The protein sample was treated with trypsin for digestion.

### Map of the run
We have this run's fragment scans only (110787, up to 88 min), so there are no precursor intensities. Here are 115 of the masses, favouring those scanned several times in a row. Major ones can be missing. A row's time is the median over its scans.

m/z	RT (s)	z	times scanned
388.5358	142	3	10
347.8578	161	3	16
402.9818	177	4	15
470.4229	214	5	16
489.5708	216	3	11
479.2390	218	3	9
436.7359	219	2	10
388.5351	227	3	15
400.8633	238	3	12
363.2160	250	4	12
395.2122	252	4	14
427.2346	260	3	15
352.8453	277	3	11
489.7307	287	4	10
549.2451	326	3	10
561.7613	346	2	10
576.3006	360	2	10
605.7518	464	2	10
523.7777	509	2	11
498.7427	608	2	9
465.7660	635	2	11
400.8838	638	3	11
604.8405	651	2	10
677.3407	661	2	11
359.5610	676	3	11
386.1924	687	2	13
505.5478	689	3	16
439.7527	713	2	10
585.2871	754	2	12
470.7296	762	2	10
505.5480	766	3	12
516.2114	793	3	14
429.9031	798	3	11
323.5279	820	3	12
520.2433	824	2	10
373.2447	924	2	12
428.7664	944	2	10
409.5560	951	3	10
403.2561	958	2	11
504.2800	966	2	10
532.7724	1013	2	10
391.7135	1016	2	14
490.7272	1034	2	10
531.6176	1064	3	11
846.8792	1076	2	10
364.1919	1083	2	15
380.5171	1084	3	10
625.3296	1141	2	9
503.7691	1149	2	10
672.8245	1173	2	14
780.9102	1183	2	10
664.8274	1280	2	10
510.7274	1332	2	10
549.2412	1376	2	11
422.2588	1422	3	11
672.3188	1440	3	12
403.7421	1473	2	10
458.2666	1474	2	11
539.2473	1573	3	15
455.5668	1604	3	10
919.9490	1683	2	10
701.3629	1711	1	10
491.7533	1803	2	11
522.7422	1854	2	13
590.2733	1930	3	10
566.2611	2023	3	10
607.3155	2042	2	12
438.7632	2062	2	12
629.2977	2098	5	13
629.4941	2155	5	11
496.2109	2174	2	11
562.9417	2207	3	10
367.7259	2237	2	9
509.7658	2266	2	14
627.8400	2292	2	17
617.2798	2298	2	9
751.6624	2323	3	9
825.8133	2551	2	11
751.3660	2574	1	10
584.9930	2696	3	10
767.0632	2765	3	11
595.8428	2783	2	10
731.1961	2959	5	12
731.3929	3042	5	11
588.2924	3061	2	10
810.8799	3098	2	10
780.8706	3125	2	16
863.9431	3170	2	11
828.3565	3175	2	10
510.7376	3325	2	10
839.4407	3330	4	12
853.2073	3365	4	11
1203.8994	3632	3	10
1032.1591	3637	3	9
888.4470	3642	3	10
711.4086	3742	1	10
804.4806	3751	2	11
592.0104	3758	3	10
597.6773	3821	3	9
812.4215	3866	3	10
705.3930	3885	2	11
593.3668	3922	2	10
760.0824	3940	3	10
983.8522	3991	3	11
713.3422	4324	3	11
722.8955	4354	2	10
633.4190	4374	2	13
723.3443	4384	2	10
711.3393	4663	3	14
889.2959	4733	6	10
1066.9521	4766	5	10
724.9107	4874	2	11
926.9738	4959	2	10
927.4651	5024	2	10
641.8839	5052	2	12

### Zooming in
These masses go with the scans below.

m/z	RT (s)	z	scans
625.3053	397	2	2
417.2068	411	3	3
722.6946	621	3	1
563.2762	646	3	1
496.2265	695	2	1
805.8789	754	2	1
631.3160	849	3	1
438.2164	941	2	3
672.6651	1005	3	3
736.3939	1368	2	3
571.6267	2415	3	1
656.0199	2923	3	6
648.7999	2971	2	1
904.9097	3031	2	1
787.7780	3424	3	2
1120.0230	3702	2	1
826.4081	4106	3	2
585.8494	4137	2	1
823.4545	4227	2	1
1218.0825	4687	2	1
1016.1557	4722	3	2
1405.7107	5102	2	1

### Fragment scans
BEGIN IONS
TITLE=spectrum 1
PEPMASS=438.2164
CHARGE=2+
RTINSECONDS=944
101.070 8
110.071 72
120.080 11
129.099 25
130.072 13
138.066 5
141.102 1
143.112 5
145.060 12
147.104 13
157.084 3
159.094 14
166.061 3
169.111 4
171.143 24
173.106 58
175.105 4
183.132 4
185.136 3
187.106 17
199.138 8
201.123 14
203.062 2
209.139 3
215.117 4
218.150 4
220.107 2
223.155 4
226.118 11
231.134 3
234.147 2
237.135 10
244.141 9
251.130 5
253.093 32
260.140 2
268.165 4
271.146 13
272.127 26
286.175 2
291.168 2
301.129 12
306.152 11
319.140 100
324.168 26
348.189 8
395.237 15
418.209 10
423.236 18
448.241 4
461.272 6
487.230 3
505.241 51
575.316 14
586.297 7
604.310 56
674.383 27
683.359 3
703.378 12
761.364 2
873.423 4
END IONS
Candidates, best first:
* GDVVSVHY (confidence 99%)
Peak annotations: imm. H 110.071, a2 145.060, internal VS 187.106, internal VH-CO 209.139, internal VH 237.135, internal VVS-H2O 268.165, b3 272.127, internal VVS 286.175, y2-H2O 301.129, y2 319.140, internal SVH 324.168, y3 418.209, internal VSVH 423.236, y4-H2O 487.230, y4 505.241, y5-H2O 586.297, y5 604.310, y6 703.378

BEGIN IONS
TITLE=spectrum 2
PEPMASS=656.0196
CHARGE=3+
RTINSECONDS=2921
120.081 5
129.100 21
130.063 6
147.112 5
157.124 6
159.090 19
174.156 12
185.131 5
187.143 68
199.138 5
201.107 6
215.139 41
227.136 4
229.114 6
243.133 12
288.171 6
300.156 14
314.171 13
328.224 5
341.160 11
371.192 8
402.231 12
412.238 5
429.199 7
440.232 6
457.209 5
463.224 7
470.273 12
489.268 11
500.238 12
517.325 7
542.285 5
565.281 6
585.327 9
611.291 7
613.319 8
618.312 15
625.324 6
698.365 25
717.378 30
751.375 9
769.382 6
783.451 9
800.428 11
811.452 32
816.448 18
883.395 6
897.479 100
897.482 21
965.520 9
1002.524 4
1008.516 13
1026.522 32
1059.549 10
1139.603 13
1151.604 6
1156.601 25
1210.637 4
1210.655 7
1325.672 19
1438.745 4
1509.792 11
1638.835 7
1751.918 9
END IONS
Candidates, best first:
* TLLEAIDAIEPPSRPTDK (confidence 99%)
Peak annotations: y1 147.112, a2 187.143, b2 215.139, internal LE 243.133, internal AID 300.156, internal LEA 314.171, b3 328.224, internal AIDA 371.192, internal EAID 429.199, y8-H2O^2 440.232, y7 800.428, y8 897.479, y9-H2O 1008.516, y9 1026.522, y10 1139.603, y11 1210.637, y12 1325.672, y13 1438.745, y14 1509.792, y15 1638.835, y16 1751.918

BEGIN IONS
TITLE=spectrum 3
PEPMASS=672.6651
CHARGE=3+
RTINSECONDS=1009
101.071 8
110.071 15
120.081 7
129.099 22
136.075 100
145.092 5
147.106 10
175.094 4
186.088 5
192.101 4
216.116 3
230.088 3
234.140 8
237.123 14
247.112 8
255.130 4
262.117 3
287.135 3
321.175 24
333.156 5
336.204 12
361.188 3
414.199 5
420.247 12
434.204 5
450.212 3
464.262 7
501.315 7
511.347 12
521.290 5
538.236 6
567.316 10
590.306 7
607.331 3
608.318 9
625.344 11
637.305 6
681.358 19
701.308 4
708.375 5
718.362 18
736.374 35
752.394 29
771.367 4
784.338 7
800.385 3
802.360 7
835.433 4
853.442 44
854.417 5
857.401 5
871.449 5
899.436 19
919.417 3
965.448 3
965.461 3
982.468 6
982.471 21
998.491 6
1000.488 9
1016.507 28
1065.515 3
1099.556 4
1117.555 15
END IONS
Candidates, best first:
* VVHQGSQYTYTANFVSSK (confidence 99%)
Peak annotations: imm. Q 101.071, imm. H 110.071, imm. F 120.081, imm. Y 136.075, internal QG 186.088, internal NF 262.117, internal TAN 287.135, y3 321.175, internal ANF 333.156, b3 336.204, internal NFV 361.188, y4 420.247, internal TANF 434.204, b4 464.262, b5 521.290, y5 567.316, b6-H2O 590.306, b6 608.318, y6 681.358, a7 708.375, b7-H2O 718.362, b7 736.374, y7 752.394, y8-H2O 835.433, y8 853.442, a8 871.449, b8 899.436, b9-H2O 982.471, y9-H2O 998.491, b9 1000.488, y9 1016.507, y10 1117.555

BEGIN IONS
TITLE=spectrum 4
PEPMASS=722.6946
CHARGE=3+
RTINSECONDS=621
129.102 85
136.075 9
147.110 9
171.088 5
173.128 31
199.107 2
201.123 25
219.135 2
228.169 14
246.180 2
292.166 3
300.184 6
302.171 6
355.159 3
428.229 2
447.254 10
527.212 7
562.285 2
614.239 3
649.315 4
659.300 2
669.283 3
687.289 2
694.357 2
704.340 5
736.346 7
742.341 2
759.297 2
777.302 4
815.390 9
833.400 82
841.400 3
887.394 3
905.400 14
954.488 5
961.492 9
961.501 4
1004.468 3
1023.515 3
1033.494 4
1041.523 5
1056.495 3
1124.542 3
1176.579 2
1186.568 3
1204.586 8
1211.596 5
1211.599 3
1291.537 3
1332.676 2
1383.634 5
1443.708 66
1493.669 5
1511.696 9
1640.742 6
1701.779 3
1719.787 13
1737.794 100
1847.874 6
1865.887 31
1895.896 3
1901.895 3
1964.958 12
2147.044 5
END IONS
Candidates, best first:
* SIVKPEEGDSYKPSSDGGSVK (confidence 90%)
Peak annotations: y1-H2O 129.102, imm. Y 136.075, y1 147.110, a2 173.128, b2 201.123, y2-H2O 228.169, y2 246.180, y5 447.254, y6 562.285, y7 649.315, y8 736.346, y9-H2O 815.390, y9 833.400, y10 961.492, y11 1124.542, y12 1211.596, y14 1383.634, b16-H2O 1701.779, b16 1719.787

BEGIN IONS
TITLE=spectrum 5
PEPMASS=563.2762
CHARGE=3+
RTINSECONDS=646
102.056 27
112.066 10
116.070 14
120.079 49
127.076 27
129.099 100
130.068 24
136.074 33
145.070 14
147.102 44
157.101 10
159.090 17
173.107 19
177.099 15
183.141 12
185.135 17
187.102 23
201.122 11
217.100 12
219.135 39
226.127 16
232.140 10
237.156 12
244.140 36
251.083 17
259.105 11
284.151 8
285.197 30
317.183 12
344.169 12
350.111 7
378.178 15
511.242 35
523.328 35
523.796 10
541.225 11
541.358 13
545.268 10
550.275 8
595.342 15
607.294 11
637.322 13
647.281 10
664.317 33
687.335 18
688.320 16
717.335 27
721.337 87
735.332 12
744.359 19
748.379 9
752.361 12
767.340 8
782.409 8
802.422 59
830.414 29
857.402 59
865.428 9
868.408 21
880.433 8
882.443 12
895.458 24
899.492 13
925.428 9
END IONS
Candidates, best first:
* TSFTTVSRSGGGGGGFGR (confidence 90%)
Peak annotations: imm. F 120.079, y2 232.140, y6 550.275, y7 607.294, b6 637.322, y8-NH3 647.281, y8 664.317, y9 721.337

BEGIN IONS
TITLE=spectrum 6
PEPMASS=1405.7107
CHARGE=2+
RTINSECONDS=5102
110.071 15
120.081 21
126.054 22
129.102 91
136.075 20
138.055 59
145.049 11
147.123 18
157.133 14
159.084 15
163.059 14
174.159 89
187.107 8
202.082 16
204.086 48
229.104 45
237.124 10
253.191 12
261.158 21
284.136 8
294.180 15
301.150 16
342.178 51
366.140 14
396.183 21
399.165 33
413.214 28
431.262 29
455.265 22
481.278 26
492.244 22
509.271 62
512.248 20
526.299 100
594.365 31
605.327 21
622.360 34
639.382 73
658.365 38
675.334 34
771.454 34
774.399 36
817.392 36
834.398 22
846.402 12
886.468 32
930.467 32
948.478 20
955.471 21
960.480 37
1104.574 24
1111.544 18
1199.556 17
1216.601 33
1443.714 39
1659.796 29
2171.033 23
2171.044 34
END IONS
Candidates, best first:
* AIINNIPWDISEGGIQQWVEDGLNK isolated at M+1 (confidence 90%)
Peak annotations: y1-H2O 129.102, a2 157.133, y2 261.158, internal INN 342.178, internal PWD 399.165, y4 431.262, internal IINN 455.265, b5-NH3 509.271, internal IPWD 512.248, b5 526.299, b6-NH3 622.360, b6 639.382, y6 675.334, y7 774.399, y8 960.480, y10 1216.601, y13 1443.714, y15 1659.796, y19 2171.044

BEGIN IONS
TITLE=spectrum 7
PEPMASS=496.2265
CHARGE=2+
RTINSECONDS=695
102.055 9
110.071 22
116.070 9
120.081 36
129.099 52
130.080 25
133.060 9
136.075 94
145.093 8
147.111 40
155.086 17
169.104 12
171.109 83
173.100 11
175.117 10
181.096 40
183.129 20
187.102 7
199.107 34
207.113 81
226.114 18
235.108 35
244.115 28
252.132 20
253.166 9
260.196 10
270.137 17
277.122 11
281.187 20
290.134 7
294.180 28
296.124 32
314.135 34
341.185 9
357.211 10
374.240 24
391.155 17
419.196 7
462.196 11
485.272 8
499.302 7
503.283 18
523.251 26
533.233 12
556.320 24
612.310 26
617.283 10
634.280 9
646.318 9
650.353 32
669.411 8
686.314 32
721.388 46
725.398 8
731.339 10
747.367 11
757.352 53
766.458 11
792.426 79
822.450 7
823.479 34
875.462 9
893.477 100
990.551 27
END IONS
Candidates, best first:
* AYAYGGDFK (confidence 90%)
Peak annotations: imm. F 120.081, imm. Y 136.075, y1 147.111, a2 207.113, b2 235.108, y2 294.180, y5 523.251, y6 686.314, y7 757.352

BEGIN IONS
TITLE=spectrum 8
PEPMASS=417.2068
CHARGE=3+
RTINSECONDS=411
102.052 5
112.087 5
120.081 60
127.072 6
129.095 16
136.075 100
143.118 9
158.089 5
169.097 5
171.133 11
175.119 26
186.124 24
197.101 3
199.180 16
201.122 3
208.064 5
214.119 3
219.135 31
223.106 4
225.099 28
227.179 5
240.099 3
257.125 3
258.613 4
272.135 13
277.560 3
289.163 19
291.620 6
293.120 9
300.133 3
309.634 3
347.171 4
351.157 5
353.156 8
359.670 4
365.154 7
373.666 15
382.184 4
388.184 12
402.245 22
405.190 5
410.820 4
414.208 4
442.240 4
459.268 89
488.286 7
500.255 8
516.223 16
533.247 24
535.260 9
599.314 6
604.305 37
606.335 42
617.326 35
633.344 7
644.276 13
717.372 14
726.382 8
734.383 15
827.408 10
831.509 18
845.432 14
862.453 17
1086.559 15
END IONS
Candidates, best first:
* YSHQQFGLNR (confidence 99%)
Peak annotations: imm. R-NH3 112.087, imm. F 120.081, imm. Y 136.075, y1 175.119, internal SH-CO 197.101, a2 223.106, internal SH 225.099, internal QQ 257.125, b4^2 258.613, y2-NH3 272.135, y2 289.163, internal SHQ 353.156, y3 402.245, y4-NH3 442.240, y4 459.268, y8^2 500.255, b4 516.223, y9-NH3^2 535.260, y5 606.335, b5 644.276, y6-NH3 717.372, y6 734.383, y7-NH3 845.432, y7 862.453, y9 1086.559

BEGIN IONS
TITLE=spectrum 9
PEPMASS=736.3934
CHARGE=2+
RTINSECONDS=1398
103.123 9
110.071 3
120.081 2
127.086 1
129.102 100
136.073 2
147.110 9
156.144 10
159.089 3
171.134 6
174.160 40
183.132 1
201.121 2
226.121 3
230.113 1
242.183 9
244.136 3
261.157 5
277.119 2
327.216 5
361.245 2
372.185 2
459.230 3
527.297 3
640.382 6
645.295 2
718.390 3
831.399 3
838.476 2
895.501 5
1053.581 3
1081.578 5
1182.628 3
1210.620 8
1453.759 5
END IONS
Candidates, best first:
* RLAGELPTGWENK isolated at M+1 (confidence 99%)
Peak annotations: y1-H2O 129.102, y1 147.110, imm. W 159.089, y2 261.157, y3-H2O 372.185, b5 527.297, b6 640.382, y7 831.399, b8 838.476, b9 895.501, a10 1053.581, b10 1081.578, a11 1182.628, b11 1210.620

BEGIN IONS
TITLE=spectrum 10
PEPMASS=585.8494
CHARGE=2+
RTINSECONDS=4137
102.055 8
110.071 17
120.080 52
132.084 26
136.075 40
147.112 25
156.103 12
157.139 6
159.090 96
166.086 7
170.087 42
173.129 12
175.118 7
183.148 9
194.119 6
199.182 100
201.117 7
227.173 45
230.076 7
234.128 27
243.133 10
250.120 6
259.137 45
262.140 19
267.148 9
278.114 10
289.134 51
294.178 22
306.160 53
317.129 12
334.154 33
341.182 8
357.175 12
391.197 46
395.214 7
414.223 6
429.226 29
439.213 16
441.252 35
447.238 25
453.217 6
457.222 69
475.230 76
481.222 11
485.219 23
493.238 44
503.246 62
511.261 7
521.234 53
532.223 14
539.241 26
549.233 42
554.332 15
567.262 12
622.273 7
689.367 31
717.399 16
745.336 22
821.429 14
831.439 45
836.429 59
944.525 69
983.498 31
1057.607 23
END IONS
Candidates, best first:
* ILLNYIFFK (confidence 99%)
Peak annotations: imm. F 120.080, imm. Y 136.075, y1 147.112, a2 199.182, b2 227.173, y2 294.178, internal LNY 391.197, y3 441.252, y4 554.332, y5 717.399, y6 831.439, y7 944.525, y8 1057.607

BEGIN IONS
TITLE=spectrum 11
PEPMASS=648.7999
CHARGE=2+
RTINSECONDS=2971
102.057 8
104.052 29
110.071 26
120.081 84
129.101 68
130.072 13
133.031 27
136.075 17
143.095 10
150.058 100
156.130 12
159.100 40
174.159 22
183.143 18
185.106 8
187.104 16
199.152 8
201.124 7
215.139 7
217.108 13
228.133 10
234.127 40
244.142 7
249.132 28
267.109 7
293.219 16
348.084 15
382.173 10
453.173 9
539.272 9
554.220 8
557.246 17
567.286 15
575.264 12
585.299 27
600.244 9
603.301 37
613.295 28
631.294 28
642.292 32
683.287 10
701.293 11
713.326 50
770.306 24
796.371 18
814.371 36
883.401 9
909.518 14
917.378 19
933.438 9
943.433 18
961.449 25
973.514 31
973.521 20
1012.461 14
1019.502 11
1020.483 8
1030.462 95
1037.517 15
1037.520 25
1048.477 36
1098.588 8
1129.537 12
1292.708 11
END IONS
Candidates, best first:
* LFDEHATFSVM (confidence 98%)
Peak annotations: imm. E 102.057, imm. M 104.052, imm. H 110.071, imm. F 120.081, y1 150.058, internal DEHA 453.173, b5 642.292, b6 713.326, b7-H2O 796.371, b7 814.371, b8-H2O 943.433, b8 961.449, a9 1020.483, b9-H2O 1030.462, b9 1048.477, b10-H2O 1129.537

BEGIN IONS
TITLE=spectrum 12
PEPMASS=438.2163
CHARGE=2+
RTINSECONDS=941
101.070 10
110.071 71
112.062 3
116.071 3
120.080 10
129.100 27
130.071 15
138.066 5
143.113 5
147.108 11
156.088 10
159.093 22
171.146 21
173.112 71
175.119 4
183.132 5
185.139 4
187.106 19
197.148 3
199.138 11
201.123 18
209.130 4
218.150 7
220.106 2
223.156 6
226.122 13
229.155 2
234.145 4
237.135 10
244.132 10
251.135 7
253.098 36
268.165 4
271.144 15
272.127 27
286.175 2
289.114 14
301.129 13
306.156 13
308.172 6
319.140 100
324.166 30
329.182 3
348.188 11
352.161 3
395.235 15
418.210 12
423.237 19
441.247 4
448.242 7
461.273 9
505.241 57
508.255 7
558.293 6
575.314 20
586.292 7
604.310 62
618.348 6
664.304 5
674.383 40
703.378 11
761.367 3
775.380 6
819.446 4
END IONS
Same precursor as scan 1 and at about the same time. The peaks in common include scan 1's b3, y2, y3, y4, y5 and y6.
Candidates, best first:
* GDVVSVHY (confidence 98%)
Peak annotations: imm. H 110.071, a3 244.132, internal VVS-H2O 268.165, b3 272.127, internal VVS 286.175, y2-H2O 301.129, internal SVH-H2O 306.156, y2 319.140, internal SVH 324.166, y3 418.210, internal VSVH 423.237, y4 505.241, y5 604.310, y6 703.378

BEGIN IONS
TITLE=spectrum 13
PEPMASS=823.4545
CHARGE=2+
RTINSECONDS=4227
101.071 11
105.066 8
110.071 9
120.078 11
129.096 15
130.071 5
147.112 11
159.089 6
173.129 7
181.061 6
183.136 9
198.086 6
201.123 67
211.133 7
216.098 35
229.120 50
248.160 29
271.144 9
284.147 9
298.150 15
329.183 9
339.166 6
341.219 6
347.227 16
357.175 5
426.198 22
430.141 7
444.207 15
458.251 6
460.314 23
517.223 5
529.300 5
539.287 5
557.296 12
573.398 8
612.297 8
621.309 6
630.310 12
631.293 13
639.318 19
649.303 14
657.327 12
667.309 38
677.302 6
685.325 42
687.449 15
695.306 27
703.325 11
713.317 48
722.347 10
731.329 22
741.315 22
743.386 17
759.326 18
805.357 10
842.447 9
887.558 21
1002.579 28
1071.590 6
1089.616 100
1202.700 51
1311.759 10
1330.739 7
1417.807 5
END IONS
Candidates, best first:
* DLSQLSDSINILVTK (confidence 99%)
Peak annotations: imm. Q 101.071, y1 147.112, internal SQ-H2O 198.086, a2 201.123, internal SQ 216.098, b2 229.120, y2 248.160, internal LSQ 329.183, internal INI 341.219, y3 347.227, b4-H2O 426.198, b4 444.207, y4 460.314, a5 529.300, b5-H2O 539.287, b5 557.296, y5 573.398, y6 687.449, y8 887.558, y9 1002.579, y10-H2O 1071.590, y10 1089.616, y11 1202.700, y12 1330.739, y13 1417.807

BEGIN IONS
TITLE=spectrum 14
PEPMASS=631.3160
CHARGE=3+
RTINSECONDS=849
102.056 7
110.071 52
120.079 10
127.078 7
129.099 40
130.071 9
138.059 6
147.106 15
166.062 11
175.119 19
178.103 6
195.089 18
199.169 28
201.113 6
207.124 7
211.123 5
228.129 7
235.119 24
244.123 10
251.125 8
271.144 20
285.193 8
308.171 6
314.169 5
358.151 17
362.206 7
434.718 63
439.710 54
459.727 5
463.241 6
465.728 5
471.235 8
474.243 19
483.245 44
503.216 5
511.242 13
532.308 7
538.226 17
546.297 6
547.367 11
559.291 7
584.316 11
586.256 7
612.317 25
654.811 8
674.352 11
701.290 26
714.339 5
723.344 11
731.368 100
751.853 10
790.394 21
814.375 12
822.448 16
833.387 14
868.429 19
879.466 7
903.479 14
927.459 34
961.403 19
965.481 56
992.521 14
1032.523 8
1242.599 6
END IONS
Candidates, best first:
* ILYGHLDDPHGQEIER (confidence 99%)
Peak annotations: imm. E 102.056, imm. H 110.071, y1 175.119, internal GH 195.089, internal PH-CO 207.124, internal PH 235.119, internal GHL 308.171, internal YGH 358.151, y7^2 434.718, internal LYGH 471.235, y8-H2O^2 474.243, y8^2 483.245, b5 584.316, y11^2 654.811, y5 674.352, y6-NH3 714.339, y12^2 723.344, y6 731.368, y13^2 751.853, y14^2 833.387, y7 868.429, b8 927.459, y8 965.481

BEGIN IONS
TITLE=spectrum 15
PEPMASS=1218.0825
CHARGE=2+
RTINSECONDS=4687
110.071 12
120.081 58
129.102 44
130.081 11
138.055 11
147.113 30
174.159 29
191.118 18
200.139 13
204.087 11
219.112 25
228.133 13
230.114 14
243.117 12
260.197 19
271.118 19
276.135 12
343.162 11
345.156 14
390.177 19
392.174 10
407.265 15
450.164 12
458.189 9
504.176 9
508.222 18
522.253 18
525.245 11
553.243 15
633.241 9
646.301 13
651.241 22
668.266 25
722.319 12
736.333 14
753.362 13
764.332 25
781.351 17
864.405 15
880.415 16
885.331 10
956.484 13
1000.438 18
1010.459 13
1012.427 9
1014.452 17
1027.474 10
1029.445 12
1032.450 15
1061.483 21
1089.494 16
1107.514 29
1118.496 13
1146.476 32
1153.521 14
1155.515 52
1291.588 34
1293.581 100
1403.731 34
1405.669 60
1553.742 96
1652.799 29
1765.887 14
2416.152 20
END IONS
Candidates, best first:
* FAGNYDLVFLHCEVSLCDFIK isolated at M+2 (confidence 99%)
Peak annotations: imm. H 110.071, imm. F 120.081, y1-H2O 129.102, y1 147.113, a2 191.118, b2 219.112, y2 260.197, b3 276.135, b4 390.177, y3 407.265, internal GNYD 450.164, a5 525.245, b5 553.243, b6-NH3 651.241, b6 668.266, b7-NH3 764.332, b7 781.351, b8 880.415, b9-NH3 1010.459, b9 1027.474, y11 1293.581, y13 1553.742, y14 1652.799, y15 1765.887

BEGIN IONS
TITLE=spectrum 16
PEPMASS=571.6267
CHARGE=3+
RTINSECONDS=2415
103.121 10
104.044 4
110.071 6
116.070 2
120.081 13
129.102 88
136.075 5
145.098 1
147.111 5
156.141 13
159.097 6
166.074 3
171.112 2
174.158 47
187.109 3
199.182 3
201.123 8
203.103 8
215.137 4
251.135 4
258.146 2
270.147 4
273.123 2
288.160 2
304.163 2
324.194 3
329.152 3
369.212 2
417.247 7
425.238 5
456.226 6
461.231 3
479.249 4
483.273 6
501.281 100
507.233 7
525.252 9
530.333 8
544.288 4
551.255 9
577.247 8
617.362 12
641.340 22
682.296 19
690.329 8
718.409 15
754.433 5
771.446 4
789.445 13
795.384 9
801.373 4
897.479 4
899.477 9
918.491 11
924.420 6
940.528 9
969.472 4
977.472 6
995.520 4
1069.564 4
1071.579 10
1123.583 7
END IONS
Candidates, best first:
* LHGNEMLEATSLIER (confidence 99%)
Peak annotations: imm. H 110.071, y2 304.163, y3 417.247, y4 530.333, b5 551.255, y5 617.362, b6 682.296, y6 718.409, y7-H2O 771.446, y7 789.445, b7 795.384, y8 918.491, b8 924.420

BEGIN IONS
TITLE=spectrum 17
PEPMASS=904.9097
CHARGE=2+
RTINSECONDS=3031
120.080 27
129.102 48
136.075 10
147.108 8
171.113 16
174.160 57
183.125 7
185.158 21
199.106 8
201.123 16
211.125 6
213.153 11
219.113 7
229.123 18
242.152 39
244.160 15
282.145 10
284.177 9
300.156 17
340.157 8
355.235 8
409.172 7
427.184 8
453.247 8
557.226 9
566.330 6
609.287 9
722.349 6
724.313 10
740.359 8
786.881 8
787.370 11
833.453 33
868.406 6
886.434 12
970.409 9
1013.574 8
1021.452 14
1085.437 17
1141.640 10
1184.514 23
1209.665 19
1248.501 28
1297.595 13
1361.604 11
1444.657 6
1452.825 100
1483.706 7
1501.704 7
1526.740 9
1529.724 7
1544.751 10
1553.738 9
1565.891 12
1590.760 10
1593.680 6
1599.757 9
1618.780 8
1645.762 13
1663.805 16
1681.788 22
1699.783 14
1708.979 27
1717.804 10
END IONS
Candidates, best first:
* EVAFLYDM[+15.9949]VDEEGFK isolated at M+1 (confidence 95%)
Peak annotations: imm. F 120.080, y1-H2O 129.102, imm. Y 136.075, a2 201.123, b3-H2O 282.145, b3 300.156, y5 609.287, y6 724.313, y8 970.409, y9-CH4SO 1021.452, y9 1085.437, y10-CH4SO 1184.514, y10 1248.501, y11-CH4SO 1297.595, y11 1361.604, y12-CH4SO 1444.657

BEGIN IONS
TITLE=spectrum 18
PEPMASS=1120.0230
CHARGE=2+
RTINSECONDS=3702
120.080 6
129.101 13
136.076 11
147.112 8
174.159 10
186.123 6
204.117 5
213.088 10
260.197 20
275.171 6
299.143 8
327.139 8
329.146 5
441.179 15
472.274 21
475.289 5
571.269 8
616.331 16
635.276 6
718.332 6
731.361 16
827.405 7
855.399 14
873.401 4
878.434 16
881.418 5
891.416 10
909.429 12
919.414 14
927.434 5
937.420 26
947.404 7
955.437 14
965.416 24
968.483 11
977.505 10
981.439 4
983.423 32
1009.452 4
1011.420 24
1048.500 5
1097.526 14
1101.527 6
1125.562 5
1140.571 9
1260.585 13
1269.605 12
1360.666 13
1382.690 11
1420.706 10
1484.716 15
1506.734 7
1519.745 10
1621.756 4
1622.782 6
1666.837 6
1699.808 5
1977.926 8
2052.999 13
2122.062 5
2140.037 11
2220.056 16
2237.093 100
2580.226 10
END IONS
Candidates, best first:
* YYNVTNPFDFM[+15.9949]ENISLAGK (confidence 90%)
Peak annotations: imm. F 120.080, y1-H2O 129.101, imm. Y 136.076, y1 147.112, y2-H2O 186.123, y3 275.171, a2 299.143, b2 327.139, b3 441.179, y5 475.289, y16-NH3^2 891.416, b8-H2O 981.439, y10 1125.562, y13 1484.716, y15 1699.808

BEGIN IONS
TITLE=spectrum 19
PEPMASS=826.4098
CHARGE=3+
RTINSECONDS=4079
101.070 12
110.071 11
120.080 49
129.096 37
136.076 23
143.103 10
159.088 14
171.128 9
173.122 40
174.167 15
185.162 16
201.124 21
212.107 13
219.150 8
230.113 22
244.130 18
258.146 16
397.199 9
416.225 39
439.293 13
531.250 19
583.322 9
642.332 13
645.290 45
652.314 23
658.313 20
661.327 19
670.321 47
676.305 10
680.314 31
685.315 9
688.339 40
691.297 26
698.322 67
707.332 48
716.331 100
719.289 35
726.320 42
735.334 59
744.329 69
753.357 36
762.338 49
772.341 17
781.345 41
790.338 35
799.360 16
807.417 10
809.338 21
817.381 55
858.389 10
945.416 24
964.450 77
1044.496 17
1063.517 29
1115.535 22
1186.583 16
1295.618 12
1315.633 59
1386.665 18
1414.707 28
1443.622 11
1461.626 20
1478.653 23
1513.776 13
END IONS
Candidates, best first:
* SLGISPFHEFAEVVFTANDSGPR (confidence 99%)
Peak annotations: imm. H 110.071, imm. F 120.080, b2 201.124, b3 258.146, y4 416.225, y5 531.250, y6 645.290, b12^2 658.313, y7-H2O 698.322, y7 716.331, y8-H2O 799.360, y8 817.381, y9 964.450, y10 1063.517, b10 1115.535, b11 1186.583, b12 1315.633, b13 1414.707, b14 1513.776

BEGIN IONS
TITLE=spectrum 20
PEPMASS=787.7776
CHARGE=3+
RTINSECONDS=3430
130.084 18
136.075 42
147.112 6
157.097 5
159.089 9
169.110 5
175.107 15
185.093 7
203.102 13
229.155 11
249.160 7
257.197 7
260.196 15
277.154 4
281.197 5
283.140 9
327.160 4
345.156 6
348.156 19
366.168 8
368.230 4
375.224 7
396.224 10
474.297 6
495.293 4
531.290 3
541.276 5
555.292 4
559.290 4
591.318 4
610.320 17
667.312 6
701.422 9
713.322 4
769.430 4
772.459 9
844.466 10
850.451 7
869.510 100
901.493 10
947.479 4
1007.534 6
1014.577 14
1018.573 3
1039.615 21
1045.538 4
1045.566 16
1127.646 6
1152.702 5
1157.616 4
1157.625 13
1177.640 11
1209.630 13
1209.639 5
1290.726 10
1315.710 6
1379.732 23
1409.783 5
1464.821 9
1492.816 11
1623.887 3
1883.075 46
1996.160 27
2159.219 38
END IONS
Candidates, best first:
* TTYISQRPVYLGLPANLVDLK (confidence 99%)
Peak annotations: y1-NH3 130.084, imm. Y 136.075, y1 147.112, a2 175.107, b2-H2O 185.093, b2 203.102, internal YI-CO 249.160, y2 260.196, internal YI 277.154, internal PAN 283.140, b3-H2O 348.156, b3 366.168, y3 375.224, internal LPAN 396.224, y4 474.297, internal PANLV 495.293, internal PANLVD 610.320, y6 701.422, y7 772.459, b7 850.451, y8 869.510, y10 1039.615, y11 1152.702, b10 1209.630, b12 1379.732, a13 1464.821, b13 1492.816, y17 1883.075, y18 1996.160, y19 2159.219

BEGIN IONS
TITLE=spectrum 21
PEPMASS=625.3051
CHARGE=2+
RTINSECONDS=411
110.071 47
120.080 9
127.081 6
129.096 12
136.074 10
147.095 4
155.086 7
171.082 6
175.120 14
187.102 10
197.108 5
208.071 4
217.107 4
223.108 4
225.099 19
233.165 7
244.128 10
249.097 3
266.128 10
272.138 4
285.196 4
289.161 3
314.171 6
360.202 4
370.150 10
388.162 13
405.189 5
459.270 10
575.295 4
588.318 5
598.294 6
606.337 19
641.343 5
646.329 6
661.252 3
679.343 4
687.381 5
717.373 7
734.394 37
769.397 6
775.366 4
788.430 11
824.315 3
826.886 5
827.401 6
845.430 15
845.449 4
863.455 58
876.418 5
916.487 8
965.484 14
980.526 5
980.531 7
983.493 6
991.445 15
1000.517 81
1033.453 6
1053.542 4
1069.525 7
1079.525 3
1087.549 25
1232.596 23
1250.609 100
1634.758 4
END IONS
The same neutral mass as scan 8, at another charge and at about the same time. The peaks in common include scan 8's y1, y2, y4, y5 and y6.
Candidates, best first:
* YSHQQFGLNR (confidence 99%)
Peak annotations: imm. H 110.071, imm. F 120.080, imm. Y 136.074, y1 175.120, a2 223.108, y2-NH3 272.138, y2 289.161, b3-H2O 370.150, b3 388.162, y4 459.270, y5 606.337, y6-NH3 717.373, y6 734.394, y7-NH3 845.430, y9-NH3 1069.525

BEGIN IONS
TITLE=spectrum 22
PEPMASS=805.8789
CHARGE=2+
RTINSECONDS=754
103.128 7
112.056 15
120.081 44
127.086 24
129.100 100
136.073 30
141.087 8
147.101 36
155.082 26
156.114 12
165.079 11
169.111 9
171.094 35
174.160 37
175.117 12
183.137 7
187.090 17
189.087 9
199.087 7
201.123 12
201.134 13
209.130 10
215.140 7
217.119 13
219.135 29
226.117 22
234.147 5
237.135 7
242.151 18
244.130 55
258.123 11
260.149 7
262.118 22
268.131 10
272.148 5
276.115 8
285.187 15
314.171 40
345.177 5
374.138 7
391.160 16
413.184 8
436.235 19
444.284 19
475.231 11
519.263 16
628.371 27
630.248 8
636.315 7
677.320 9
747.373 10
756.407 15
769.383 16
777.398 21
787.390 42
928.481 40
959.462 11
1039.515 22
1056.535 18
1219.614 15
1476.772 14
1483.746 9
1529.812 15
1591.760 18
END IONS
Candidates, best first:
* FNEYQGDQPSPSIK isolated at M+1 (confidence 99%)
Peak annotations: imm. F 120.081, imm. Y 136.073, b2 262.118, b3-NH3 374.138, b3 391.160, y8^2 436.235, y4 444.284, y6 628.371, y9 928.481, y10-NH3 1039.515, y10 1056.535, y11 1219.614

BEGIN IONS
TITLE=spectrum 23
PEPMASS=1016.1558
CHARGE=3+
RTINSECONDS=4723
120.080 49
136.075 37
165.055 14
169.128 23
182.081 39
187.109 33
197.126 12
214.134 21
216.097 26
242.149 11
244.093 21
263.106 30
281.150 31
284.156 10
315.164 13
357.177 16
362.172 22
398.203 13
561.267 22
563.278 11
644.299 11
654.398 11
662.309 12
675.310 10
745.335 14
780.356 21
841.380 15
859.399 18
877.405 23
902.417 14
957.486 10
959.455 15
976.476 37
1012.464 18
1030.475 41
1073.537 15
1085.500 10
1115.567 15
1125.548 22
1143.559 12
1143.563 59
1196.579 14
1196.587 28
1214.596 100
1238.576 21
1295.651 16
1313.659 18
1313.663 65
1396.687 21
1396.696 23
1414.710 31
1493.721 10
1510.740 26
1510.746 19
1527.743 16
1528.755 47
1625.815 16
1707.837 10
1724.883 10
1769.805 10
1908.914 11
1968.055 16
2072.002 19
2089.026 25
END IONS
Candidates, best first:
* ENLFFNHQLAVTNPVSNYTTNVFDVY (confidence 99%)
Peak annotations: imm. F 120.080, imm. Y 136.075, y1 182.081, internal VS 187.109, a2 216.097, internal QL 242.149, b2 244.093, y2 281.150, b3 357.177, internal VFD 362.172, internal NPVS 398.203, internal PVSNY 561.267, b9-H2O^2 563.278, b7 902.417, b8-H2O 1012.464, b8 1030.475, a9 1115.567, b9-H2O 1125.548, b9 1143.559, b10-H2O 1196.587, b10 1214.596, b11-H2O 1295.651, b11 1313.663, b12-H2O 1396.696, b12 1414.710, b13-H2O 1510.746, b13 1528.755, b14 1625.815, b15-NH3 1707.837, b15 1724.883, b17-NH3 1908.914, b18-NH3 2072.002, b18 2089.026

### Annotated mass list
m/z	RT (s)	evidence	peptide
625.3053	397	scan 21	YSHQQFGLNR
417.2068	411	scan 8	YSHQQFGLNR
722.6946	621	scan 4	SIVKPEEGDSYKPSSDGGSVK
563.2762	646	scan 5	TSFTTVSRSGGGGGGFGR
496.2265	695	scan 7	AYAYGGDFK
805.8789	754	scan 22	FNEYQGDQPSPSIK isolated at M+1
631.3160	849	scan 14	ILYGHLDDPHGQEIER
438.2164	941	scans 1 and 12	GDVVSVHY
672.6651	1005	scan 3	VVHQGSQYTYTANFVSSK
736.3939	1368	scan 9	RLAGELPTGWENK isolated at M+1
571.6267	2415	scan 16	LHGNEMLEATSLIER
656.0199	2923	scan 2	TLLEAIDAIEPPSRPTDK
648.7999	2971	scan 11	LFDEHATFSVM
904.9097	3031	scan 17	EVAFLYDM[+15.9949]VDEEGFK isolated at M+1
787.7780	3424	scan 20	TTYISQRPVYLGLPANLVDLK
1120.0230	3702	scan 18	YYNVTNPFDFM[+15.9949]ENISLAGK
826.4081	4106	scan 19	SLGISPFHEFAEVVFTANDSGPR
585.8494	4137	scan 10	ILLNYIFFK
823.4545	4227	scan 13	DLSQLSDSINILVTK
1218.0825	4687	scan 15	FAGNYDLVFLHCEVSLCDFIK isolated at M+2
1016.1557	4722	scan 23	ENLFFNHQLAVTNPVSNYTTNVFDVY
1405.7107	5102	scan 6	AIINNIPWDISEGGIQQWVEDGLNK isolated at M+1